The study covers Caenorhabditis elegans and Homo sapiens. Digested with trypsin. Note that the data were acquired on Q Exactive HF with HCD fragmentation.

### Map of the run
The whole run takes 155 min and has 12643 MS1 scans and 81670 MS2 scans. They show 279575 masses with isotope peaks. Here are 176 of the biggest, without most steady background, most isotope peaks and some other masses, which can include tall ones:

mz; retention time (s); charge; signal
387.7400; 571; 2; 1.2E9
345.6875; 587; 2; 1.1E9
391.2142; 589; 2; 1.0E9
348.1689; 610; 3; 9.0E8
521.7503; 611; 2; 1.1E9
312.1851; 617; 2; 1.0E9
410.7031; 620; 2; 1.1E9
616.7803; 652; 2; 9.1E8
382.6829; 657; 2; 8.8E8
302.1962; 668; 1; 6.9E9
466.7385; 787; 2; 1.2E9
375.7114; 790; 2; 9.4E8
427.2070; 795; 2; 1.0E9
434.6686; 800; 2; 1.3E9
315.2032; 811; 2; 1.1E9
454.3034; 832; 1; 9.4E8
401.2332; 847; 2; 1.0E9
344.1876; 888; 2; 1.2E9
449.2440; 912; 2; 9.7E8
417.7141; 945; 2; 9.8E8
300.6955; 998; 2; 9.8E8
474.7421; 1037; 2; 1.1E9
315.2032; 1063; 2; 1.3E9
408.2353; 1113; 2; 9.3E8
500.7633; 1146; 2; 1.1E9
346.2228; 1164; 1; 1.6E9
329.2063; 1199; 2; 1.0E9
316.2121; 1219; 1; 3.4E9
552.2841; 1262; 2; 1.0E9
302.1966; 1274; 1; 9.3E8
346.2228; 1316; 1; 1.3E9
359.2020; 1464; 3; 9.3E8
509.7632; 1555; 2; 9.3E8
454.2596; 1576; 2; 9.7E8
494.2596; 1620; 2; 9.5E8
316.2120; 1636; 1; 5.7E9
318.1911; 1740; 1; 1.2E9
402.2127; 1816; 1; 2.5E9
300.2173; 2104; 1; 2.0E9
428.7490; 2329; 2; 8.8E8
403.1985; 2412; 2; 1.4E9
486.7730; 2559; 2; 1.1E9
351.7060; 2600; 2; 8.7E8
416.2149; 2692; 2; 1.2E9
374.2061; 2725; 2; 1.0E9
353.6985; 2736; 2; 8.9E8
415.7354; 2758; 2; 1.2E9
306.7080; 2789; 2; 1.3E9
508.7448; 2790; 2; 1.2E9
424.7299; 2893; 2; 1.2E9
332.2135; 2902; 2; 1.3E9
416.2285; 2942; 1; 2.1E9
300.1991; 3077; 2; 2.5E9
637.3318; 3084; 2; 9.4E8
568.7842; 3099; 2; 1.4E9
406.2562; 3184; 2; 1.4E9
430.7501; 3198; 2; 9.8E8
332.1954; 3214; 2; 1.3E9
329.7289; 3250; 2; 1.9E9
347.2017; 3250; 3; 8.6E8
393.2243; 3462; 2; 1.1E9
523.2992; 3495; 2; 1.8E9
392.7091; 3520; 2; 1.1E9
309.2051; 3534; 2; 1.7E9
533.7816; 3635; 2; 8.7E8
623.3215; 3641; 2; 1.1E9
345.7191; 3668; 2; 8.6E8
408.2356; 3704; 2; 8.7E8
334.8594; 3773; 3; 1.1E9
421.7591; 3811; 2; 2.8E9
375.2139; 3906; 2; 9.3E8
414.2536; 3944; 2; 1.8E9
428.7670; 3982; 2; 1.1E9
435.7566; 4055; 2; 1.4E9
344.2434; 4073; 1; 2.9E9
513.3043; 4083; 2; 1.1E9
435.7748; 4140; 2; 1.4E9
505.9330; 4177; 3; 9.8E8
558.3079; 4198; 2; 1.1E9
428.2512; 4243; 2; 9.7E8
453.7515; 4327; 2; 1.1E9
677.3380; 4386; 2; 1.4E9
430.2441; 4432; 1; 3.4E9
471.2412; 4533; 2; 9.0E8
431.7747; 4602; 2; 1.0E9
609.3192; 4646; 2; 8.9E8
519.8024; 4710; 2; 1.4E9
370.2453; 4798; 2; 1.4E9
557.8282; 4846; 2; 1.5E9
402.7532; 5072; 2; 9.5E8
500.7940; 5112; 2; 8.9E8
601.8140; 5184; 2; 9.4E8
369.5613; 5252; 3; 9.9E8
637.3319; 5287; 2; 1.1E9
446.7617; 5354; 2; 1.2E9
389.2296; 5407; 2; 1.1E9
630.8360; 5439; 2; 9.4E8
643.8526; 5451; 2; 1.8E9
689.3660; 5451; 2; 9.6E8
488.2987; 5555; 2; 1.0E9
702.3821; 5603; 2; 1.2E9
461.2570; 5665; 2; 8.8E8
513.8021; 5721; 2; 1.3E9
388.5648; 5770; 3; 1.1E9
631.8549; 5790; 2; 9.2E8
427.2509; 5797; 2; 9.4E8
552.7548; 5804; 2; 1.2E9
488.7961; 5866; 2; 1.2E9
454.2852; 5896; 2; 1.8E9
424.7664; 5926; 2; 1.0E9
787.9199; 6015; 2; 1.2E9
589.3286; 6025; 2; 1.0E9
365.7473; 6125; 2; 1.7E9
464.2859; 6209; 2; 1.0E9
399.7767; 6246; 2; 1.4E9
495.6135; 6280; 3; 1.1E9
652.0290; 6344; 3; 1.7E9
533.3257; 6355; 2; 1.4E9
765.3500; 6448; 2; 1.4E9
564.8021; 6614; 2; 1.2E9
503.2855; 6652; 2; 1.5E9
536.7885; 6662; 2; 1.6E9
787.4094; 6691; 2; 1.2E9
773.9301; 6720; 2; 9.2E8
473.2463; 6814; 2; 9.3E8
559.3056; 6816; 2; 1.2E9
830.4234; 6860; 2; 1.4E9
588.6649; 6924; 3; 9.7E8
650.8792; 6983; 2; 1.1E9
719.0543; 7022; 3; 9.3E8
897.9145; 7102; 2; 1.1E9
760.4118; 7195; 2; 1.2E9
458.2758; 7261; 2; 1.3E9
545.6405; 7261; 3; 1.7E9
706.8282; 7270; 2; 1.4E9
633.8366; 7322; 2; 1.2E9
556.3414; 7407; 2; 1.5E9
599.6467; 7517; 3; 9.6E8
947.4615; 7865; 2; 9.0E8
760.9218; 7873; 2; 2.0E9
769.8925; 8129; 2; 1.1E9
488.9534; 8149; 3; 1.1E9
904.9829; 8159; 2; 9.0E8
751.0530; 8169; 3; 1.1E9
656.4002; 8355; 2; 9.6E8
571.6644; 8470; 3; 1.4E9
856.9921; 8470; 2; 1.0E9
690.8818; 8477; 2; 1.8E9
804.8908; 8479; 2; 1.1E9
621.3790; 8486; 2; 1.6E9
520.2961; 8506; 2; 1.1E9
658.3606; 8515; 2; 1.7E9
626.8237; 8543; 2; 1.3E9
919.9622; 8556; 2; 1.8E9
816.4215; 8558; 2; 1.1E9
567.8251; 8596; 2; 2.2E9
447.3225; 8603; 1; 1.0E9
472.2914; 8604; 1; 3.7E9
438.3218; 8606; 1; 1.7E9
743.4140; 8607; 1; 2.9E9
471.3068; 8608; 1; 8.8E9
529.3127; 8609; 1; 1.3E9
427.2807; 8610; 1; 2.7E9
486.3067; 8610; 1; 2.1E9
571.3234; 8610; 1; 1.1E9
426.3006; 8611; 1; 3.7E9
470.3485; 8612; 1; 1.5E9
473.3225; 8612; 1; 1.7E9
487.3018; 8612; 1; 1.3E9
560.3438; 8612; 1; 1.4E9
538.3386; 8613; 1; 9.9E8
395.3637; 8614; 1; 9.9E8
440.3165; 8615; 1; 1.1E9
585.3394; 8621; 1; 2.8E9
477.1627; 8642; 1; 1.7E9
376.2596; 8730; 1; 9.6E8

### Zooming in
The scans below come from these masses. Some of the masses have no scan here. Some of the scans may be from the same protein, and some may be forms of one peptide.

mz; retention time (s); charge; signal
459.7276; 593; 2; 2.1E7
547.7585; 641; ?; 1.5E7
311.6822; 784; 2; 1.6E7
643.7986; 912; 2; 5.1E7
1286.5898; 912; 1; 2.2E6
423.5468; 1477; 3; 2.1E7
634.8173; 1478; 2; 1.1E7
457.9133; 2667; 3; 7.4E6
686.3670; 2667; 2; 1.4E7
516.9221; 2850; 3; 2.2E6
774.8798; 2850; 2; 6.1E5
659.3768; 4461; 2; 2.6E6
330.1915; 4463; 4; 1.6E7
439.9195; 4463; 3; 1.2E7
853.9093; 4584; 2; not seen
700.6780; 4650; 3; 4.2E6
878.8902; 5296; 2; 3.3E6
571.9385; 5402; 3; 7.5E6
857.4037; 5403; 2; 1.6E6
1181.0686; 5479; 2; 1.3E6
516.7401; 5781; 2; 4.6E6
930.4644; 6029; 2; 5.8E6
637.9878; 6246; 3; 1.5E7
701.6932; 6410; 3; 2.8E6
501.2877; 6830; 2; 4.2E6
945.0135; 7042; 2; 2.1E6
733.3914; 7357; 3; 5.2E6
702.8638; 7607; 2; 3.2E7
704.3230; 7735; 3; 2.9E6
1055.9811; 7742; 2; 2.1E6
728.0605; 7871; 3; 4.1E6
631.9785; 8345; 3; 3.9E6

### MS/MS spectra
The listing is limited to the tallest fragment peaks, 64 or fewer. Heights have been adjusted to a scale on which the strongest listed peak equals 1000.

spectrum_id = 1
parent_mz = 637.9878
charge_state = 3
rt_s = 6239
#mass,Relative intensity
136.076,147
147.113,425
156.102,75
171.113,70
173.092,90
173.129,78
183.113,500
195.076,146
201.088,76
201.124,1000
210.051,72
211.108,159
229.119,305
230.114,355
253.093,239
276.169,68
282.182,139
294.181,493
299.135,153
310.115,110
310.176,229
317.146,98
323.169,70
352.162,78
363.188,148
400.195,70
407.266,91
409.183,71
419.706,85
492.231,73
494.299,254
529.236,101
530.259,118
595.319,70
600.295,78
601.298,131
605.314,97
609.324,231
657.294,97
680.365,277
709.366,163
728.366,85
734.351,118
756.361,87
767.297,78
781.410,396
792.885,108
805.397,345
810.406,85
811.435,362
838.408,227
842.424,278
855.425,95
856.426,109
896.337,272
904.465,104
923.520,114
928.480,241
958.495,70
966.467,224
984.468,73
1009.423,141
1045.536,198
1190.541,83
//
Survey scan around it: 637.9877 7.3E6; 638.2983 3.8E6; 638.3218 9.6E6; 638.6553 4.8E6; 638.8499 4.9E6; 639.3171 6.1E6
Fragment ions: 147.11 -> y1; 294.18 -> y2; 407.27 -> y3; 494.30 -> y4; 609.32 -> y5; 680.37 -> y6; 781.41 -> y7; 928.48 -> y8; 728.37 -> y12++; 792.89 -> y13++; 842.42 -> y14++; 229.12 -> b2; 856.43 -> b7; 984.47 -> b8; 276.17 -> y2-H2O; 211.11 -> b2-H2O; 310.18 -> b3-H2O; 595.32 -> b5-H2O; 709.37 -> b6-H2O; 838.41 -> b7-H2O; 419.71 -> b7-H2O++; 966.47 -> b8-H2O; 201.12 -> a2; 173.09 -> internal TA; 400.20 -> internal ERN; 529.24 -> internal ERNE
Suggested sequence: EVVERNEQFTADSLFK
Conf.: 0.99
Protein: Peroxiredoxin-like 2A (CELE_R53.5, Q22020)

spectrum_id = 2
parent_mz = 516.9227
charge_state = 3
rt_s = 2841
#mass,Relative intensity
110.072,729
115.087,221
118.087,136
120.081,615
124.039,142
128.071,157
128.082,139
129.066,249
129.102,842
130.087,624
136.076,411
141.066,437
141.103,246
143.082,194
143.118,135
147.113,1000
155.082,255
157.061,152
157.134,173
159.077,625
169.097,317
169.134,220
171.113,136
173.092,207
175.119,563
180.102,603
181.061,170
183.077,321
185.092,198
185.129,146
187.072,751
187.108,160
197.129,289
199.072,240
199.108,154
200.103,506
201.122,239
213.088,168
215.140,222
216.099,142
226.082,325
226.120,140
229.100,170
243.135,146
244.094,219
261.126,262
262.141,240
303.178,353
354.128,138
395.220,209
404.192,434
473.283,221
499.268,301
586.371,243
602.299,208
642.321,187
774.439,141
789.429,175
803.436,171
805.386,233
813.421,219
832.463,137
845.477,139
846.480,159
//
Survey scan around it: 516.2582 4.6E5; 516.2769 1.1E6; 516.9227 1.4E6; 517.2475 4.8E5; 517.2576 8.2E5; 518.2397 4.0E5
Fragment ions: 147.11 -> y1; 499.27 -> y4; 813.42 -> y8; 261.13 -> b2; 129.10 -> y1-H2O; 130.09 -> y1-NH3; 173.09 -> y3-NH3++; 197.13 -> b2-CH4SO; 216.10 -> internal SGA; 110.07 -> imm. H; 120.08 -> imm. F
Suggested sequence: IM[+15.9949]AQFESGAVHTNK
Conf.: 0.90
Protein: Uncharacterized protein F23B12.7 (F23B12.7, Q19753)

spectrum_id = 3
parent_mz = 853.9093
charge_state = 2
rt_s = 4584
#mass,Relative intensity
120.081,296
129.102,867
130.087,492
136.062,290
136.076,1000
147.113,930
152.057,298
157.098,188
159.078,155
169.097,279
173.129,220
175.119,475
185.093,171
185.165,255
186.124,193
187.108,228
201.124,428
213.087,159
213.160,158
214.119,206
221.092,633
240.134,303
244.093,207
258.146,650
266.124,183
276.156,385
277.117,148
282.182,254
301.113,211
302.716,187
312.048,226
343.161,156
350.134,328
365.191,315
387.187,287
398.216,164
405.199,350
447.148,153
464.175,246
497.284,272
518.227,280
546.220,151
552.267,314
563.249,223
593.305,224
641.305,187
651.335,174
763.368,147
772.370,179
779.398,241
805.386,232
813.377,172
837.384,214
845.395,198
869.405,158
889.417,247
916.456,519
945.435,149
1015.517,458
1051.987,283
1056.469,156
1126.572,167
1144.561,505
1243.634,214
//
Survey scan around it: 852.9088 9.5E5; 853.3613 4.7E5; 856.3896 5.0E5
Fragment ions: 147.11 -> y1; 276.16 -> y2; 405.20 -> y3; 552.27 -> y4; 651.34 -> y5; 779.40 -> y6; 916.46 -> y7; 1015.52 -> y8; 1144.56 -> y9; 1243.63 -> y10; 772.37 -> y13++; 221.09 -> b2; 350.13 -> b3; 464.18 -> b4; 563.25 -> b5; 1056.47 -> b9; 129.10 -> y1-H2O; 130.09 -> y1-NH3; 258.15 -> y2-H2O; 387.19 -> y3-H2O; 1126.57 -> y9-H2O; 763.37 -> y13-H2O++; 447.15 -> b4-NH3; 546.22 -> b5-NH3; 845.40 -> parent-NH3++; 186.12 -> internal NV-CO; 214.12 -> internal NV; 244.09 -> internal EN; 266.12 -> internal HQ; 277.12 -> internal FE; 301.11 -> internal GEN; 343.16 -> internal ENV; 365.19 -> internal VHQ; 120.08 -> imm. F; 136.08 -> imm. Y
Suggested sequence: YGENVEVHQVFEEK
Conf.: 0.99
Protein: Pyr_redox_2 domain-containing protein (wah-1, Q9U229)

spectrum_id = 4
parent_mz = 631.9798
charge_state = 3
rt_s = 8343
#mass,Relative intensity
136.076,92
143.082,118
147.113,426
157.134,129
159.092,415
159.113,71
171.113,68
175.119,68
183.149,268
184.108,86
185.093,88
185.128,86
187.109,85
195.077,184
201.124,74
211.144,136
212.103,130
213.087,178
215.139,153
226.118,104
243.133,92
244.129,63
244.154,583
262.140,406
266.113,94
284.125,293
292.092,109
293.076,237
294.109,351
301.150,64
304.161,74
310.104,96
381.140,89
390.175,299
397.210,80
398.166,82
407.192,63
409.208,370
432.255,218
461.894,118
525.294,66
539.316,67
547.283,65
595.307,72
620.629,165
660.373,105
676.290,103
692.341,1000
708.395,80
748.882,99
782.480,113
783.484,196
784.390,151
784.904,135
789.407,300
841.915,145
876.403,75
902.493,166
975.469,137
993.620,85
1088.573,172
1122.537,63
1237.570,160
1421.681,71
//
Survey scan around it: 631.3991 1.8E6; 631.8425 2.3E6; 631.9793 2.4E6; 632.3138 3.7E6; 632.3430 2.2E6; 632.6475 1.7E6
Fragment ions: 147.11 -> y1; 262.14 -> y2; 409.21 -> y3; 595.31 -> y5; 708.40 -> y6; 692.34 -> y11++; 748.88 -> y12++; 841.92 -> y14++; 212.10 -> b2; 398.17 -> b4; 244.13 -> y2-H2O; 195.08 -> b2-NH3; 310.10 -> b3-NH3; 381.14 -> b4-NH3; 184.11 -> a2; 284.13 -> internal PDA; 397.21 -> internal PDAL; 676.29 -> internal PC[+57.0215]RFD
Suggested sequence: NPDALPC[+57.0215]RFDLSVFDK
Conf.: 0.99
Protein: Sodium/potassium-transporting ATPase subunit beta-1 (nkb-1, Q93235)

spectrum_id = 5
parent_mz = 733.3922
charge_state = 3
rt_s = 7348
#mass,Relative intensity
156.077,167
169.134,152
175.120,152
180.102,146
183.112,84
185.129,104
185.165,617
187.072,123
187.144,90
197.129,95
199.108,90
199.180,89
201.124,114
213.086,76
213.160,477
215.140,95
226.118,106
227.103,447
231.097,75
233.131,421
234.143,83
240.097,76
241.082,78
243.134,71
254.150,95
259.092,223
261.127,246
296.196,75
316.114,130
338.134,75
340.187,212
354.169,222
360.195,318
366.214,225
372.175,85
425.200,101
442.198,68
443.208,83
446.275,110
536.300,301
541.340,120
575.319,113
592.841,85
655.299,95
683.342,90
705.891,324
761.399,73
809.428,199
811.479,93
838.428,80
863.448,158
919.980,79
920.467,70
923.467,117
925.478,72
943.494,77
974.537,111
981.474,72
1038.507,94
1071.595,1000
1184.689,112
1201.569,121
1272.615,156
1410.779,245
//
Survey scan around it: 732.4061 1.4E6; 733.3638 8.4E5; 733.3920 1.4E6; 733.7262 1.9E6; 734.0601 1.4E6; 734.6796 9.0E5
Fragment ions: 234.14 -> y2; 541.34 -> y5; 811.48 -> y7; 974.54 -> y8; 1071.60 -> y9; 536.30 -> y9++; 1184.69 -> y10; 592.84 -> y10++; 1410.78 -> y12; 705.89 -> y12++; 863.45 -> y15++; 919.98 -> y16++; 213.16 -> b2; 360.20 -> b3; 761.40 -> y13-H2O++; 296.20 -> b3-CH4SO; 185.17 -> a2; 183.11 -> internal LS-H2O; 187.07 -> internal GE; 199.11 -> internal EP-CO; 201.12 -> internal LS; 215.14 -> internal EL-CO; 227.10 -> internal EP; 231.10 -> internal EE-CO; 233.13 -> internal LM[+15.9949]-CO; 241.08 -> internal EE-H2O; 243.13 -> internal EL; 259.09 -> internal EE; 261.13 -> internal LM[+15.9949]; 316.11 -> internal GEE; 340.19 -> internal PEL
Suggested sequence: VLM[+15.9949]IGEEPELPYNRPPLSK
Conf.: 0.99
Protein: Pyr_redox_2 domain-containing protein (wah-1, Q9U229)

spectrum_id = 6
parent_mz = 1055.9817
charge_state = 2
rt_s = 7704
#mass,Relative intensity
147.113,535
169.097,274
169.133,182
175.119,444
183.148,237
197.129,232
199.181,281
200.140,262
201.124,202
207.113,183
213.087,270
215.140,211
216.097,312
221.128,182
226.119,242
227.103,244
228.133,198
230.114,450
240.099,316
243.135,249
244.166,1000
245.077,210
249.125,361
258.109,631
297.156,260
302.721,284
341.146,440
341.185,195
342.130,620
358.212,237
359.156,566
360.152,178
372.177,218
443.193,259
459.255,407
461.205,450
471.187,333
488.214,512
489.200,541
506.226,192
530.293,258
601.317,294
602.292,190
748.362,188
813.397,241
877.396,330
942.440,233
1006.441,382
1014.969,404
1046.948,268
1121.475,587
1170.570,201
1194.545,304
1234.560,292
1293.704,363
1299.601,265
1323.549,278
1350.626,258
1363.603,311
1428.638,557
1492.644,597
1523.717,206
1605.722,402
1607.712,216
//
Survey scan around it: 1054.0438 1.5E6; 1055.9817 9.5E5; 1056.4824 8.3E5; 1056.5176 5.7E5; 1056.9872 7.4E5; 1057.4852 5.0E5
Fragment ions: 147.11 -> y1; 244.17 -> y2; 358.21 -> y3; 459.26 -> y4; 530.29 -> y5; 1006.44 -> y9; 1121.48 -> y10; 1492.64 -> y13; 1605.72 -> y14; 258.11 -> b2; 359.16 -> b3; 506.23 -> b4; 748.36 -> b6; 877.40 -> b7; 1234.56 -> b10; 1363.60 -> b11; 341.19 -> y3-NH3; 1170.57 -> y11-CH4SO; 1299.60 -> y12-CH4SO; 240.10 -> b2-H2O; 341.15 -> b3-H2O; 342.13 -> b3-NH3; 488.21 -> b4-H2O; 489.20 -> b4-NH3; 602.29 -> b5-NH3; 230.11 -> a2; 215.14 -> internal LE-CO; 216.10 -> internal TN; 221.13 -> internal TF-CO; 243.14 -> internal LE; 245.08 -> internal DE; 249.13 -> internal TF; 372.18 -> internal LEE
Suggested sequence: QETFLEEIDEEM[+15.9949]AATNPK
Conf.: 0.99
Protein: Cytochrome c oxidase assembly factor 3 (coa-3, Q20033)

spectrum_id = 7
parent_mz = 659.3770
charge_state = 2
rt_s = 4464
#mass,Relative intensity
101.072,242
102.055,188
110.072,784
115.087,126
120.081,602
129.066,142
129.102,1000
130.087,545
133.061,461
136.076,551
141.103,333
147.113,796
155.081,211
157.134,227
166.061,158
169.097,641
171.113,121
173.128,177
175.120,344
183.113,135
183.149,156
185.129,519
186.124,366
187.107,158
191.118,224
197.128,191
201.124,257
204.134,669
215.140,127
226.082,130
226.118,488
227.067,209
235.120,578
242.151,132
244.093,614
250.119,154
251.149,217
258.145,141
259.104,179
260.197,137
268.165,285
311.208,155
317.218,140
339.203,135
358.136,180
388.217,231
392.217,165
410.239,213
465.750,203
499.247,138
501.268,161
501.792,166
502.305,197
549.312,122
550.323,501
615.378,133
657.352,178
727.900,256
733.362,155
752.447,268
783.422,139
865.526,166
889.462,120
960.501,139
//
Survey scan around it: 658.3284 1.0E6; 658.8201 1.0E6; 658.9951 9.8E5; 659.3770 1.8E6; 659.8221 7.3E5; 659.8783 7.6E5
Fragment ions: 147.11 -> y1; 204.13 -> y2; 317.22 -> y3; 502.31 -> y5; 615.38 -> y6; 752.45 -> y7; 865.53 -> y8; 501.79 -> y9++; 550.32 -> y10++; 465.75 -> b8++; 501.27 -> b9++; 129.10 -> y1-H2O; 130.09 -> y1-NH3; 186.12 -> y2-H2O; 187.11 -> y2-NH3; 191.12 -> a2; 242.15 -> internal AIG; 110.07 -> imm. H; 120.08 -> imm. F
Suggested sequence: FAPHLHINAIGK
Conf.: 0.99
Protein: Pyr_redox_2 domain-containing protein (wah-1, Q9U229)

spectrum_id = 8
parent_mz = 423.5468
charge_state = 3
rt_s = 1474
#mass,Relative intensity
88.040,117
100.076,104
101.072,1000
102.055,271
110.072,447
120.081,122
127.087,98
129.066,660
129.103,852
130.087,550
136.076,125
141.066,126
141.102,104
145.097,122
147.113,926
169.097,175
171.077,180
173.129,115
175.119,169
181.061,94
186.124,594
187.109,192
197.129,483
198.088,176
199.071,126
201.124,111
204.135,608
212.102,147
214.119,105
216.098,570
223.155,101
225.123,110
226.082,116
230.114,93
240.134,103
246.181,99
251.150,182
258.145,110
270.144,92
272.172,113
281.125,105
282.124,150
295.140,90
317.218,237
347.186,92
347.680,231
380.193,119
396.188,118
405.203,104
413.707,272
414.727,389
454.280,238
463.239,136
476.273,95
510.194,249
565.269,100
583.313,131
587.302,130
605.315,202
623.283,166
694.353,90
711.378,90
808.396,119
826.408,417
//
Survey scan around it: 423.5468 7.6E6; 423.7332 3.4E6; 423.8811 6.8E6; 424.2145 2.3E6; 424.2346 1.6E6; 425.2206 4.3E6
Fragment ions: 147.11 -> y1; 204.14 -> y2; 317.22 -> y3; 454.28 -> y4; 583.31 -> y5; 711.38 -> y6; 826.41 -> y7; 413.71 -> y7++; 463.24 -> y8++; 129.07 -> b2; 230.11 -> b3; 129.10 -> y1-H2O; 130.09 -> y1-NH3; 186.12 -> y2-H2O; 187.11 -> y2-NH3; 694.35 -> y6-NH3; 347.19 -> y6-H2O++; 347.68 -> y6-NH3++; 808.40 -> y7-H2O; 212.10 -> b3-H2O; 101.07 -> a2; 198.09 -> internal TN-H2O; 214.12 -> internal NV; 216.10 -> internal TN; 223.16 -> internal HI-CO; 251.15 -> internal HI; 380.19 -> internal EHI; 510.19 -> internal DQEH; 88.04 -> imm. D; 102.06 -> imm. E; 110.07 -> imm. H
Suggested sequence: GATNVDQEHIGK
Conf.: 0.99
Protein: Sodium/potassium-transporting ATPase subunit beta-1 (nkb-1, Q93235)

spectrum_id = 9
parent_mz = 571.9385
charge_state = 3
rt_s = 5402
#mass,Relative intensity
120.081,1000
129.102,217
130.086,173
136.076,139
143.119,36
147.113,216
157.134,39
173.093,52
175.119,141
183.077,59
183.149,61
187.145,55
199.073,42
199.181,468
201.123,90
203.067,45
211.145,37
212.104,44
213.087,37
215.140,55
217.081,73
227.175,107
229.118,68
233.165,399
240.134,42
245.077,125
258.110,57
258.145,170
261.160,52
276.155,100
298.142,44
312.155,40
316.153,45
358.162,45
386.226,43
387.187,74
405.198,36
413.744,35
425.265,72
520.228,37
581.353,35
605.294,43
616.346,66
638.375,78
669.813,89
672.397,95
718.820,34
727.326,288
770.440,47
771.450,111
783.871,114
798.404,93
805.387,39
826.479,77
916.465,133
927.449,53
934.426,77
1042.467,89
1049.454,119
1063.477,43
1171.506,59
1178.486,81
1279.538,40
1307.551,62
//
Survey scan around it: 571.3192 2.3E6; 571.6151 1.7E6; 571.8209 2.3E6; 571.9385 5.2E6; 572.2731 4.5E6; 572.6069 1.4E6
Fragment ions: 147.11 -> y1; 276.16 -> y2; 405.20 -> y3; 520.23 -> y4; 605.29 -> y9++; 669.81 -> y10++; 727.33 -> y11++; 783.87 -> y12++; 261.16 -> b2; 129.10 -> y1-H2O; 130.09 -> y1-NH3; 258.15 -> y2-H2O; 387.19 -> y3-H2O; 718.82 -> y11-NH3++; 233.17 -> a2; 201.12 -> internal LD-CO; 217.08 -> internal DE-CO; 229.12 -> internal LD; 245.08 -> internal DE; 358.16 -> internal LDE; 120.08 -> imm. F; 136.08 -> imm. Y
Suggested sequence: FLDEYQRLEDEEK
Conf.: 0.99
Protein: Uncharacterized protein B0035.15 (B0035.15, Q17439)

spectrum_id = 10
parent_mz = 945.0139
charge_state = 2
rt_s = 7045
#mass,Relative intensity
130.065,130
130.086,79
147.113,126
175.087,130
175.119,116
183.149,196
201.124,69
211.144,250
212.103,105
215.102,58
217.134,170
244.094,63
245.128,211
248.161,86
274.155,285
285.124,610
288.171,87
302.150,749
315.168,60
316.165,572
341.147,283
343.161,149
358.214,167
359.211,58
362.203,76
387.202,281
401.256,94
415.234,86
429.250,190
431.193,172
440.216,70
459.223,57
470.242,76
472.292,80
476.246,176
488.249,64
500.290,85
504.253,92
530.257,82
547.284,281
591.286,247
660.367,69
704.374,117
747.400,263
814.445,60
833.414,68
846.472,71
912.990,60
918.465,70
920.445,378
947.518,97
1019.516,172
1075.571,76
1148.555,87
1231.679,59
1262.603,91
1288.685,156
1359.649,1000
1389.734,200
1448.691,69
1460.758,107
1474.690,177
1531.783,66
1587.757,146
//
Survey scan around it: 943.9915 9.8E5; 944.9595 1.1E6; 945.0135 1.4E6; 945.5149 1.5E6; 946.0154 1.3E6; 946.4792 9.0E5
Fragment ions: 147.11 -> y1; 248.16 -> y2; 362.20 -> y3; 476.25 -> y4; 547.28 -> y5; 660.37 -> y6; 747.40 -> y7; 846.47 -> y8; 947.52 -> y9; 1075.57 -> y10; 1231.68 -> y12; 1288.69 -> y13; 1389.73 -> y14; 1460.76 -> y15; 211.14 -> b2; 358.21 -> b3; 429.25 -> b4; 500.29 -> b5; 814.45 -> b9; 130.09 -> y1-NH3; 459.22 -> y4-NH3; 530.26 -> y5-NH3; 183.15 -> a2; 401.26 -> a4; 472.29 -> a5; 315.17 -> internal TGGV; 316.17 -> internal PFA; 387.20 -> internal PFAA; 488.25 -> internal PFAAT
Suggested sequence: LPFAATGGVQTVSIANNTK
Conf.: 0.99
Protein: a variant or close relative of Major sperm protein (CELE_F21H7.5, O45386)

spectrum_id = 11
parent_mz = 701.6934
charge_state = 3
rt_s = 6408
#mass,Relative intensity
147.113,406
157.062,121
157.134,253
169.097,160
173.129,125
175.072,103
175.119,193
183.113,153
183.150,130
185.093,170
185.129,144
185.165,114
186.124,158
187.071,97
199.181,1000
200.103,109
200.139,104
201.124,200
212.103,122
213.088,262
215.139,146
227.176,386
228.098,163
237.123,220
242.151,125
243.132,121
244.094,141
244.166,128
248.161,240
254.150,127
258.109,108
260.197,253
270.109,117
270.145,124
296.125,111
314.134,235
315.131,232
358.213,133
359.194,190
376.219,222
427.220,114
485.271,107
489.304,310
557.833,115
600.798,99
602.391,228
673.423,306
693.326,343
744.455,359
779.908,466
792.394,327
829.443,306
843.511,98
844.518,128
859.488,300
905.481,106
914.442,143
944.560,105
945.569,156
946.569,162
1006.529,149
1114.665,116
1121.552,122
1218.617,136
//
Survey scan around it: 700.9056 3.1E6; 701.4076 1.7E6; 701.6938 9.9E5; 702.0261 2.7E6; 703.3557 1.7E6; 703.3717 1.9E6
Fragment ions: 147.11 -> y1; 248.16 -> y2; 376.22 -> y3; 489.30 -> y4; 602.39 -> y5; 673.42 -> y6; 744.46 -> y7; 859.49 -> y8; 227.18 -> b2; 914.44 -> b8; 358.21 -> y3-H2O; 359.19 -> y3-NH3; 485.27 -> y9-H2O++; 199.18 -> a2; 258.11 -> internal DAA; 315.13 -> internal AQD
Suggested sequence: LLEEGKDEMAQDAALLQTK
Conf.: 0.99
Protein: Uncharacterized protein F23B12.7 (F23B12.7, Q19753)

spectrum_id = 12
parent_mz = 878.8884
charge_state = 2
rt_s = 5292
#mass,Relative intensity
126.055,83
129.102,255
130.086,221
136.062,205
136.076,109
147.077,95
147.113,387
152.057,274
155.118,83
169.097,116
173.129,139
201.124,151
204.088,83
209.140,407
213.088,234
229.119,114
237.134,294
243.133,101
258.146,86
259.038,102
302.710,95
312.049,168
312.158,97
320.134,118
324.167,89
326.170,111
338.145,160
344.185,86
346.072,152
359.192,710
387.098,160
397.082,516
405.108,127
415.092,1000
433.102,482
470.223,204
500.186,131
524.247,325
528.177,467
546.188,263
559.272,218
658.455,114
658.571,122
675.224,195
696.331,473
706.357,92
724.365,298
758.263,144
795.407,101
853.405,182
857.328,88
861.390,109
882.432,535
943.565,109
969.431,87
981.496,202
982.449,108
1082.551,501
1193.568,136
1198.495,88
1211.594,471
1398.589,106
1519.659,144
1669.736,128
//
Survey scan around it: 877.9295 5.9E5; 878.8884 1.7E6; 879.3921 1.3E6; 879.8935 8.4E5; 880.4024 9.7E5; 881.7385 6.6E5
Fragment ions: 147.11 -> y1; 359.19 -> y3; 559.27 -> y5; 696.33 -> y6; 795.41 -> y7; 882.43 -> y8; 981.50 -> y9; 1082.55 -> y10; 1211.59 -> y11; 706.36 -> y13++; 259.04 -> b2; 346.07 -> b3; 433.10 -> b4; 546.19 -> b5; 675.22 -> b6; 1198.50 -> b11; 1398.59 -> b13; 129.10 -> y1-H2O; 130.09 -> y1-NH3; 470.22 -> y4-H2O; 1193.57 -> y11-H2O; 415.09 -> b4-H2O; 528.18 -> b5-H2O; 758.26 -> b7-H2O; 857.33 -> b8-H2O; 405.11 -> a4; 173.13 -> internal SL-CO; 201.12 -> internal SL; 209.14 -> internal VH-CO; 213.09 -> internal PD; 237.13 -> internal VH; 243.13 -> internal LE; 320.13 -> internal HAE-H2O; 324.17 -> internal SVH; 338.15 -> internal HAE
Suggested sequence: C[+39.9949]DSSLETVSVHAEPDK
Conf.: 0.75
Also possible: other, 0.25
Protein: Pyr_redox_2 domain-containing protein (wah-1, Q9U229), if the peptide is right

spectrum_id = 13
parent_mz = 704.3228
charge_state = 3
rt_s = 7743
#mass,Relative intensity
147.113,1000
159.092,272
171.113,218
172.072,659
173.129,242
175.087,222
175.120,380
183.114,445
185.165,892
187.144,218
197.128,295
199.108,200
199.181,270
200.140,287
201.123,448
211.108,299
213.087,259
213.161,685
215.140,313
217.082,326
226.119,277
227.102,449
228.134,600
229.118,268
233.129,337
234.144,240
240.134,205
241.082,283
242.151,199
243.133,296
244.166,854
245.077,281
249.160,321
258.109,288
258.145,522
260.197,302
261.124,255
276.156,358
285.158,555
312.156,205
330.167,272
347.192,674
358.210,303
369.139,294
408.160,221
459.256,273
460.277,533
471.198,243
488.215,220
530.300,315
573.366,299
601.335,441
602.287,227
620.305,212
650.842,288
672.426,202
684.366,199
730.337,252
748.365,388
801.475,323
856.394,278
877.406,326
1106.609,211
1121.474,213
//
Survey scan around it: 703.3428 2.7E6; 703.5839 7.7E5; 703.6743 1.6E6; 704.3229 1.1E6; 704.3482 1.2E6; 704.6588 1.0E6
The same neutral mass as scan 6, at another charge. Recurring here: that scan's b6, b7, y1, y2, y3, y4, y5 and y10.
Fragment ions: 147.11 -> y1; 244.17 -> y2; 358.21 -> y3; 459.26 -> y4; 530.30 -> y5; 601.34 -> y6; 1121.47 -> y10; 258.11 -> b2; 748.37 -> b6; 877.41 -> b7; 684.37 -> y7-CH4SO; 241.08 -> b2-NH3; 488.22 -> b4-H2O; 602.29 -> b5-NH3; 730.34 -> b6-H2O
Suggested sequence: QETFLEEIDEEM[+15.9949]AATNPK
Conf.: 0.99
Protein: Cytochrome c oxidase assembly factor 3 (coa-3, Q20033)

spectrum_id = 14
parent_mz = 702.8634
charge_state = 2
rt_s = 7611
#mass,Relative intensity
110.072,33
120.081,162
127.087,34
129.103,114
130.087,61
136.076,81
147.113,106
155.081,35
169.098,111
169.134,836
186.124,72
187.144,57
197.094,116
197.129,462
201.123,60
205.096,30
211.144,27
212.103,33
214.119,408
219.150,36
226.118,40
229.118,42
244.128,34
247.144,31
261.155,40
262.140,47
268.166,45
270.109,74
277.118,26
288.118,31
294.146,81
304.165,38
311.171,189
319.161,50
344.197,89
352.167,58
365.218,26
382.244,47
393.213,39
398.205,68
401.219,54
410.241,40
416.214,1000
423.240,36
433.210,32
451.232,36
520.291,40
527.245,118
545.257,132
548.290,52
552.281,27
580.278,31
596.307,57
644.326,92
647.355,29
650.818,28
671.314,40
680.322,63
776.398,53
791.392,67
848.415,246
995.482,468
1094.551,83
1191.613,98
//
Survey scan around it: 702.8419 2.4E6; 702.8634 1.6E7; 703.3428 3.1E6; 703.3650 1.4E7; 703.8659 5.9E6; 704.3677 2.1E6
Fragment ions: 147.11 -> y1; 262.14 -> y2; 319.16 -> y3; 416.21 -> y4; 545.26 -> y5; 644.33 -> y6; 791.39 -> y7; 848.42 -> y8; 995.48 -> y9; 1094.55 -> y10; 1191.61 -> y11; 596.31 -> y11++; 214.12 -> b2; 311.17 -> b3; 410.24 -> b4; 129.10 -> y1-H2O; 130.09 -> y1-NH3; 244.13 -> y2-H2O; 398.21 -> y4-H2O; 527.25 -> y5-H2O; 197.09 -> b2-NH3; 294.15 -> b3-NH3; 393.21 -> b4-NH3; 186.12 -> a2; 382.24 -> a4; 127.09 -> internal PG-CO; 155.08 -> internal PG; 169.13 -> internal PV-CO; 197.13 -> internal PV; 201.12 -> internal VE-CO; 205.10 -> internal FG; 212.10 -> internal NP; 219.15 -> internal VF-CO; 229.12 -> internal VE; 247.14 -> internal VF; 270.11 -> internal PGD; 304.17 -> internal VFG; 344.20 -> internal PVF; 352.17 -> internal FGF; 401.22 -> internal PVFG; 433.21 -> internal GFVE; 451.23 -> internal VFGF; 548.29 -> internal PVFGF; 647.36 -> internal PVFGFV; 120.08 -> imm. F
Suggested sequence: VNPVFGFVEPGDK
Conf.: 0.99
Protein: Major sperm protein (CELE_F21H7.5, O45386)

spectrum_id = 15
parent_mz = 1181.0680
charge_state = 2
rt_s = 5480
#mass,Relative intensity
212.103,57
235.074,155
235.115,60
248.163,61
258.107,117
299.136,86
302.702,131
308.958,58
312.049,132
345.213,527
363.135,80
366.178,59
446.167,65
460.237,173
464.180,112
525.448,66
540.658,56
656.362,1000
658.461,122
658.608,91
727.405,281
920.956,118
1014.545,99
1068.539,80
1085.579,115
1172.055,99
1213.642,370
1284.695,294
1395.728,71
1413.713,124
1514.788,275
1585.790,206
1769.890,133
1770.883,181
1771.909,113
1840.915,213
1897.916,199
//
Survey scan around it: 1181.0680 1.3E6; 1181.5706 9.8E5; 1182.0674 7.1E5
Fragment ions: 248.16 -> y2; 345.21 -> y3; 460.24 -> y4; 656.36 -> y6; 727.41 -> y7; 1014.55 -> y10; 1085.58 -> y11; 1213.64 -> y13; 1284.70 -> y14; 1413.71 -> y15; 1514.79 -> y16; 1585.79 -> y17; 1840.92 -> y20; 920.96 -> y20++; 1897.92 -> y21; 235.07 -> b2; 363.14 -> b3; 464.18 -> b4; 1068.54 -> y11-NH3; 1395.73 -> y15-H2O; 299.14 -> b3-CH4SO; 446.17 -> b4-H2O; 1172.06 -> parent-H2O++; 212.10 -> internal GPG; 258.11 -> internal EAG
Suggested sequence: SM[+15.9949]QTGPGTATEAGAASSLAPVDPTK
Conf.: 0.99
Protein: Uncharacterized protein (CELE_R02D5.7, O62323)

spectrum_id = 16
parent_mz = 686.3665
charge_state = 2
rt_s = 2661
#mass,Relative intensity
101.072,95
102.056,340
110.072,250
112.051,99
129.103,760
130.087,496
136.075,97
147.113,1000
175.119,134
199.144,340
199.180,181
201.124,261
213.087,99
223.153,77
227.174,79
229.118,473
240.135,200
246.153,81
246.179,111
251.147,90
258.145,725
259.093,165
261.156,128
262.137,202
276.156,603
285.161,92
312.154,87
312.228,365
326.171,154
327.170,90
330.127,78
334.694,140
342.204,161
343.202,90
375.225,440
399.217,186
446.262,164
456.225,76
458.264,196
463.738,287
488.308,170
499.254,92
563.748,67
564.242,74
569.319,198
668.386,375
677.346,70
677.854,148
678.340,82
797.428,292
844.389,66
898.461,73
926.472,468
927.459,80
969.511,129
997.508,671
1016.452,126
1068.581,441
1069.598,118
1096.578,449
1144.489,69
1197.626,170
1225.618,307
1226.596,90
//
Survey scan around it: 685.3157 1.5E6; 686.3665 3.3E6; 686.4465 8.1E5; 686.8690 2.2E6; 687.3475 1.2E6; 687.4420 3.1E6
Fragment ions: 147.11 -> y1; 276.16 -> y2; 375.23 -> y3; 446.26 -> y4; 668.39 -> b6; 334.69 -> b6++; 797.43 -> b7; 399.22 -> b7++; 926.47 -> b8; 463.74 -> b8++; 997.51 -> b9; 499.25 -> b9++; 1096.58 -> b10; 1225.62 -> b11; 129.10 -> y1-H2O; 130.09 -> y1-NH3; 258.15 -> y2-H2O; 969.51 -> a9; 1068.58 -> a10; 1197.63 -> a11; 677.85 -> parent-NH3++; 201.12 -> internal VE-CO; 229.12 -> internal VE; 259.09 -> internal EE; 101.07 -> imm. Q; 102.06 -> imm. E
Suggested sequence: RQLQAAEEAVEK
Conf.: 0.99
Protein: FYVE and coiled-coil domain-containing protein 1 (FYCO1, Q9BQS8, Homo sapiens)

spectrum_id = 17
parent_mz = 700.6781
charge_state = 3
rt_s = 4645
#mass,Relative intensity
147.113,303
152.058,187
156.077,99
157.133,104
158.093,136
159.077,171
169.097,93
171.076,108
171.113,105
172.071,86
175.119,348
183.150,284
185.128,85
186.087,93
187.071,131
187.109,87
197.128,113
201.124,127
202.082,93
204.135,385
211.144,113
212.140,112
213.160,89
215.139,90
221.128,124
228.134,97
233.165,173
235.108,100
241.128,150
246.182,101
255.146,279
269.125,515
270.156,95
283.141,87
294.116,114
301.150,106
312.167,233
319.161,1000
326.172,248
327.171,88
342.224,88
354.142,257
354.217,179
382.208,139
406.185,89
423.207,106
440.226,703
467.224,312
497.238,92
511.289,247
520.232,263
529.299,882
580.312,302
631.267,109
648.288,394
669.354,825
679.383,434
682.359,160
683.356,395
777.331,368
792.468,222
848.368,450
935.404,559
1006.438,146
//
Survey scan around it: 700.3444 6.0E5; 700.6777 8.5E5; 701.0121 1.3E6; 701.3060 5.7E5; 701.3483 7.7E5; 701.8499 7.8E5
Fragment ions: 175.12 -> y1; 406.19 -> y3; 520.23 -> y4; 648.29 -> y5; 777.33 -> y6; 848.37 -> y7; 935.40 -> y8; 1006.44 -> y9; 354.14 -> b3; 467.22 -> b4; 580.31 -> b5; 679.38 -> b6; 792.47 -> b7; 158.09 -> y1-NH3; 631.27 -> y5-NH3
Suggested sequence: TDHLIVLTSNASAEQNC[+57.0215]AR
Conf.: 0.99
Protein: Major sperm protein (CELE_F21H7.5, O45386)

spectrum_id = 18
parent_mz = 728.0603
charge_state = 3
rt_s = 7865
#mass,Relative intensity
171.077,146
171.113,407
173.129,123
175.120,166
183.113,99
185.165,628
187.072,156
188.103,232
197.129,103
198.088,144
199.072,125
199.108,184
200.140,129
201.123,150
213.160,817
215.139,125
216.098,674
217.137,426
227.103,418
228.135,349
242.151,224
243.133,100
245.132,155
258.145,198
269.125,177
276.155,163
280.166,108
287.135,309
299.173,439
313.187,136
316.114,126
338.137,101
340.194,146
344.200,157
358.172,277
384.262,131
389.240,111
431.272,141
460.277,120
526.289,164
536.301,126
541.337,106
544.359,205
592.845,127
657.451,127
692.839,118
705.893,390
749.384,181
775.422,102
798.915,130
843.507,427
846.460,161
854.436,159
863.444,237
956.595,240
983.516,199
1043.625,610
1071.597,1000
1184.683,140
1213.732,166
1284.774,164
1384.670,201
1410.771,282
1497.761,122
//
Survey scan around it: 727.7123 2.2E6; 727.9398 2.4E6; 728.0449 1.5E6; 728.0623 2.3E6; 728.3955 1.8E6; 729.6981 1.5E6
Relative to scan 5, the neutral mass is about 16.00 Da lighter. Shared peaks include scan 5's y5, y9, y9++, y10, y10++, y12, y12++ and y15++. Shifted by that mass: scan 5's b3 to 344.20.
Fragment ions: 541.34 -> y5; 1071.60 -> y9; 536.30 -> y9++; 1184.68 -> y10; 592.85 -> y10++; 1410.77 -> y12; 705.89 -> y12++; 863.44 -> y15++; 213.16 -> b2; 344.20 -> b3; 854.44 -> y15-H2O++; 185.17 -> a2; 316.11 -> internal GEE
Suggested sequence: VLMIGEEPELPYNRPPLSK
Conf.: 0.90
Protein: Pyr_redox_2 domain-containing protein (wah-1, Q9U229)
Further peaks fit a co-eluting peptide: NTAAVQVLSDAQHASEVALEK [z=3] - 216.10 -> b2; 276.16 -> y2; 287.14 -> b3; 358.17 -> b4; 389.24 -> y3; 460.28 -> y4; 775.42 -> y7; 846.46 -> y8; 983.52 -> y9; 1384.67 -> y13; 1497.76 -> y14

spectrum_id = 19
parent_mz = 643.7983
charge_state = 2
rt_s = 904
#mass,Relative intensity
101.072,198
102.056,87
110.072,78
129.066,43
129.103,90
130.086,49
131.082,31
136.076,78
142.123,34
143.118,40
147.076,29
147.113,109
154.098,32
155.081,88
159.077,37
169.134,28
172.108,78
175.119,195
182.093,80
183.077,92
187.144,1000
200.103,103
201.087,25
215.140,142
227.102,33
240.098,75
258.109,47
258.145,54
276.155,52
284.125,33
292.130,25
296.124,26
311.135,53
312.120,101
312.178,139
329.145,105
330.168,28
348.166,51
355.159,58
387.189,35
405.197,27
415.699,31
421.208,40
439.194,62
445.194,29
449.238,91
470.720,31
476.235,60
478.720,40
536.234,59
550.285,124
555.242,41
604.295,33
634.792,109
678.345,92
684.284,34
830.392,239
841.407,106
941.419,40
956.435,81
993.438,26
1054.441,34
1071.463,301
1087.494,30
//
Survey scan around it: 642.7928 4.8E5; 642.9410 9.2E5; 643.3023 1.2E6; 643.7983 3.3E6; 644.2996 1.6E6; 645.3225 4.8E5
Fragment ions: 147.11 -> y1; 276.16 -> y2; 405.20 -> y3; 476.24 -> y4; 604.30 -> y5; 830.39 -> y7; 415.70 -> y7++; 1087.49 -> y9; 200.10 -> b2; 329.15 -> b3; 129.10 -> y1-H2O; 130.09 -> y1-NH3; 258.15 -> y2-H2O; 387.19 -> y3-H2O; 941.42 -> y8-NH3; 470.72 -> y8-H2O++; 182.09 -> b2-H2O; 183.08 -> b2-NH3; 311.14 -> b3-H2O; 312.12 -> b3-NH3; 439.19 -> b4-H2O; 993.44 -> b9-H2O; 101.07 -> a1; 172.11 -> a2; 634.79 -> parent-H2O++; 355.16 -> internal EQP; 555.24 -> internal PEQAE; 684.28 -> internal PEQAEE; 102.06 -> imm. E
Suggested sequence: QAEQPEQAEEK
Conf.: 0.99
Protein: Pyr_redox_2 domain-containing protein (wah-1, Q9U229)

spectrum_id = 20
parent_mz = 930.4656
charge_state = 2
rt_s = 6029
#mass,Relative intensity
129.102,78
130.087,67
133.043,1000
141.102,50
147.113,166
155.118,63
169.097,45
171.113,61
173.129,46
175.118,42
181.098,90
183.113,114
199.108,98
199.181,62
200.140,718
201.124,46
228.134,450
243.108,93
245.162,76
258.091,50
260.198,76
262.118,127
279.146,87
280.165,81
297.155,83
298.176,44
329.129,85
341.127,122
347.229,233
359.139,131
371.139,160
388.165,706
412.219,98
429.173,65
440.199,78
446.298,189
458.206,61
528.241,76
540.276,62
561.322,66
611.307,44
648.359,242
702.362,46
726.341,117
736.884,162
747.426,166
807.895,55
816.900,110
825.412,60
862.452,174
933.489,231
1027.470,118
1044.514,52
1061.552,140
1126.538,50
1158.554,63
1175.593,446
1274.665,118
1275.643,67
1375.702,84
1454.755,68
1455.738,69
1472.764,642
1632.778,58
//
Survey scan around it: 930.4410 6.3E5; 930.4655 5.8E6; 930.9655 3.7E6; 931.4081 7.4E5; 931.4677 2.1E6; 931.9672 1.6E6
Fragment ions: 147.11 -> y1; 260.20 -> y2; 347.23 -> y3; 446.30 -> y4; 561.32 -> y5; 648.36 -> y6; 747.43 -> y7; 862.45 -> y8; 933.49 -> y9; 1061.55 -> y10; 1175.59 -> y11; 1274.67 -> y12; 1375.70 -> y13; 1472.76 -> y14; 736.88 -> y14++; 1632.78 -> y15; 816.90 -> y15++; 228.13 -> b2; 388.17 -> b3; 129.10 -> y1-H2O; 130.09 -> y1-NH3; 1044.51 -> y10-NH3; 1454.76 -> y14-H2O; 1455.74 -> y14-NH3; 807.90 -> y15-H2O++; 371.14 -> b3-NH3; 200.14 -> a2; 171.11 -> internal PT-CO; 173.13 -> internal TV-CO; 181.10 -> internal PT-H2O; 183.11 -> internal TV-H2O; 199.11 -> internal PT; 201.12 -> internal TV; 243.11 -> internal NQ; 258.09 -> internal C[+57.0215]P; 280.17 -> internal PTV-H2O; 298.18 -> internal PTV; 341.13 -> internal C[+57.0215]PT-H2O; 359.14 -> internal C[+57.0215]PT; 412.22 -> internal PTVN; 429.17 -> internal NQAD; 458.21 -> internal C[+57.0215]PTV; 540.28 -> internal PTVNQ; 133.04 -> imm. C(cam)
Suggested sequence: NLC[+57.0215]PTVNQADVSDVSIK
Conf.: 0.99
Protein: Major sperm protein (CELE_F21H7.5, O45386)

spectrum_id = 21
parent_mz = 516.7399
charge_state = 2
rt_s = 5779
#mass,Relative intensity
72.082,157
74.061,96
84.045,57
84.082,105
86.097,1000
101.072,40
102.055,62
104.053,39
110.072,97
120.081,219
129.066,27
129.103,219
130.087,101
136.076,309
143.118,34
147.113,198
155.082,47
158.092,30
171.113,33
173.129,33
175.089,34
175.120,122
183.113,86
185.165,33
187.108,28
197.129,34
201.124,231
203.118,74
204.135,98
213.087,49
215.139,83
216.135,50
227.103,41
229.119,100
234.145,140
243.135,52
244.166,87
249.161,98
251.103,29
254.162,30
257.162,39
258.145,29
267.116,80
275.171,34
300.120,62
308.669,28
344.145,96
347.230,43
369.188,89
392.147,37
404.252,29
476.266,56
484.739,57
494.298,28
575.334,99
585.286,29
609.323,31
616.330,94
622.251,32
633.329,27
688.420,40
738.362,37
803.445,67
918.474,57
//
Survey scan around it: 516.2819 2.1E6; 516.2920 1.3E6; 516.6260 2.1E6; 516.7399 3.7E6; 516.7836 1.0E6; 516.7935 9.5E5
Fragment ions: 147.11 -> y1; 234.15 -> y2; 347.23 -> y3; 494.30 -> y4; 609.32 -> y5; 738.36 -> y6; 129.10 -> y1-H2O; 130.09 -> y1-NH3; 216.14 -> y2-H2O; 622.25 -> b5-CH4SO; 267.12 -> a2; 484.74 -> parent-CH4SO++; 392.15 -> internal FED; 84.05 -> imm. E-H2O; 84.08 -> imm. K-NH3; 86.10 -> imm. L/I; 102.06 -> imm. E; 104.05 -> imm. M; 120.08 -> imm. F
Suggested sequence: M[+15.9949]FEDFLSK
Conf.: 0.80
Also possible: MYDEFLSK, 0.20
Different peptides fit this precursor.
Protein: Enhancer of rudimentary homolog 2 (erh-2, Q20057), if the peptide is right

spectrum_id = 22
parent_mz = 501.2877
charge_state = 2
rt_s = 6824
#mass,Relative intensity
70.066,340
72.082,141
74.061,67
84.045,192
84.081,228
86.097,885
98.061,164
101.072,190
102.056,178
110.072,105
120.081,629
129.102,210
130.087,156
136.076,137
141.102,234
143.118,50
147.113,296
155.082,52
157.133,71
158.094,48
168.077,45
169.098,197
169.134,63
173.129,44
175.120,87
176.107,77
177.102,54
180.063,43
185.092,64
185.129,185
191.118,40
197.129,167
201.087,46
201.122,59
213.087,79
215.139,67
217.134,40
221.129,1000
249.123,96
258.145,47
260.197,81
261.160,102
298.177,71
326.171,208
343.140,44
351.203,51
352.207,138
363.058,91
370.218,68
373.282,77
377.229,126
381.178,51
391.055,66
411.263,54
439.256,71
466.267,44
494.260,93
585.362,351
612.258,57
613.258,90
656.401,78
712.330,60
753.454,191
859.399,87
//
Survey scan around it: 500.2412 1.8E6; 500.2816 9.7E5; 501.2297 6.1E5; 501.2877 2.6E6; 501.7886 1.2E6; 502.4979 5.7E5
Fragment ions: 147.11 -> y1; 260.20 -> y2; 373.28 -> y3; 585.36 -> y5; 656.40 -> y6; 753.45 -> y7; 377.23 -> y7++; 249.12 -> b2; 129.10 -> y1-H2O; 130.09 -> y1-NH3; 74.06 -> a1; 221.13 -> a2; 141.10 -> internal PA-CO; 169.10 -> internal PA; 185.09 -> internal PD-CO; 213.09 -> internal PD; 326.17 -> internal PDL; 381.18 -> internal PAPD; 439.26 -> internal PDLL; 494.26 -> internal PAPDL; 70.07 -> imm. P; 84.08 -> imm. K-NH3; 86.10 -> imm. L/I; 120.08 -> imm. F
Suggested sequence: TFPAPDLLK
Conf.: 0.99
Protein: Similarity (CELE_Y110A7A.15, H2KZ41)

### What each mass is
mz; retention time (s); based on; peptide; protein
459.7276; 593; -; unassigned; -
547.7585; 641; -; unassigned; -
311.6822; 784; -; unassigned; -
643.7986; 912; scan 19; QAEQPEQAEEK; wah-1
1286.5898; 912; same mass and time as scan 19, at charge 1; QAEQPEQAEEK; wah-1
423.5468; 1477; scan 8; GATNVDQEHIGK; nkb-1
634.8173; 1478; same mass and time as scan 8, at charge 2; GATNVDQEHIGK; nkb-1
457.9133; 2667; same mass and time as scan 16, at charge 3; RQLQAAEEAVEK; FYCO1
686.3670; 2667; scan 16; RQLQAAEEAVEK; FYCO1
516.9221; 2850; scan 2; IM[+15.9949]AQFESGAVHTNK; F23B12.7
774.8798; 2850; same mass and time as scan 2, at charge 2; IM[+15.9949]AQFESGAVHTNK; F23B12.7
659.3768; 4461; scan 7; FAPHLHINAIGK; wah-1
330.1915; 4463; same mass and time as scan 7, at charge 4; FAPHLHINAIGK; wah-1
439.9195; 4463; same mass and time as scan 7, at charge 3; FAPHLHINAIGK; wah-1
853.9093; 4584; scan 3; YGENVEVHQVFEEK; wah-1
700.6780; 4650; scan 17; TDHLIVLTSNASAEQNC[+57.0215]AR; Major sperm protein (O45386)
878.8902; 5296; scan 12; C[+39.9949]DSSLETVSVHAEPDK (uncertain); wah-1, if the peptide is right
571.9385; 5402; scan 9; FLDEYQRLEDEEK; B0035.15
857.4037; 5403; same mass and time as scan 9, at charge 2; FLDEYQRLEDEEK; B0035.15
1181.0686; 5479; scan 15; SM[+15.9949]QTGPGTATEAGAASSLAPVDPTK; Uncharacterized protein (O62323)
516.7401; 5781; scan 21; M[+15.9949]FEDFLSK (uncertain); erh-2, if the peptide is right
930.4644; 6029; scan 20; NLC[+57.0215]PTVNQADVSDVSIK; Major sperm protein (O45386)
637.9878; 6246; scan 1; EVVERNEQFTADSLFK; Peroxiredoxin-like 2A (Q22020)
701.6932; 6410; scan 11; LLEEGKDEMAQDAALLQTK; F23B12.7
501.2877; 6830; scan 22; TFPAPDLLK; Similarity (H2KZ41)
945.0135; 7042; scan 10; LPFAATGGVQTVSIANNTK; a variant or close relative of Major sperm protein (O45386)
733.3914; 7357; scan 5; VLM[+15.9949]IGEEPELPYNRPPLSK; wah-1
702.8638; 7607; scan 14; VNPVFGFVEPGDK; Major sperm protein (O45386)
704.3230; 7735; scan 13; QETFLEEIDEEM[+15.9949]AATNPK; coa-3
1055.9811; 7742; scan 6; QETFLEEIDEEM[+15.9949]AATNPK; coa-3
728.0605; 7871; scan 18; VLMIGEEPELPYNRPPLSK; wah-1
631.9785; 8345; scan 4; NPDALPC[+57.0215]RFDLSVFDK; nkb-1

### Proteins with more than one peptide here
- Scans 2 and 11: 2 peptides of Uncharacterized protein F23B12.7 (F23B12.7, Q19753). These scans cover residues 42-55 and 126-144 of its 953 residues.
- Scans 3, 5, 7, 18 and 19: 4 peptides of Pyr_redox_2 domain-containing protein (wah-1, Q9U229). These scans cover residues 156-166, 267-285, 433-446 and 602-613 of its 700 residues. Scan 12 may belong here too.
- Scans 4 and 8: 2 peptides of Sodium/potassium-transporting ATPase subunit beta-1 (nkb-1, Q93235). These scans cover residues 159-174 and 230-241 of its 320 residues.
- Scans 10, 14, 17 and 20: 4 peptides of Major sperm protein (CELE_F21H7.5, O45386) or of its close relatives.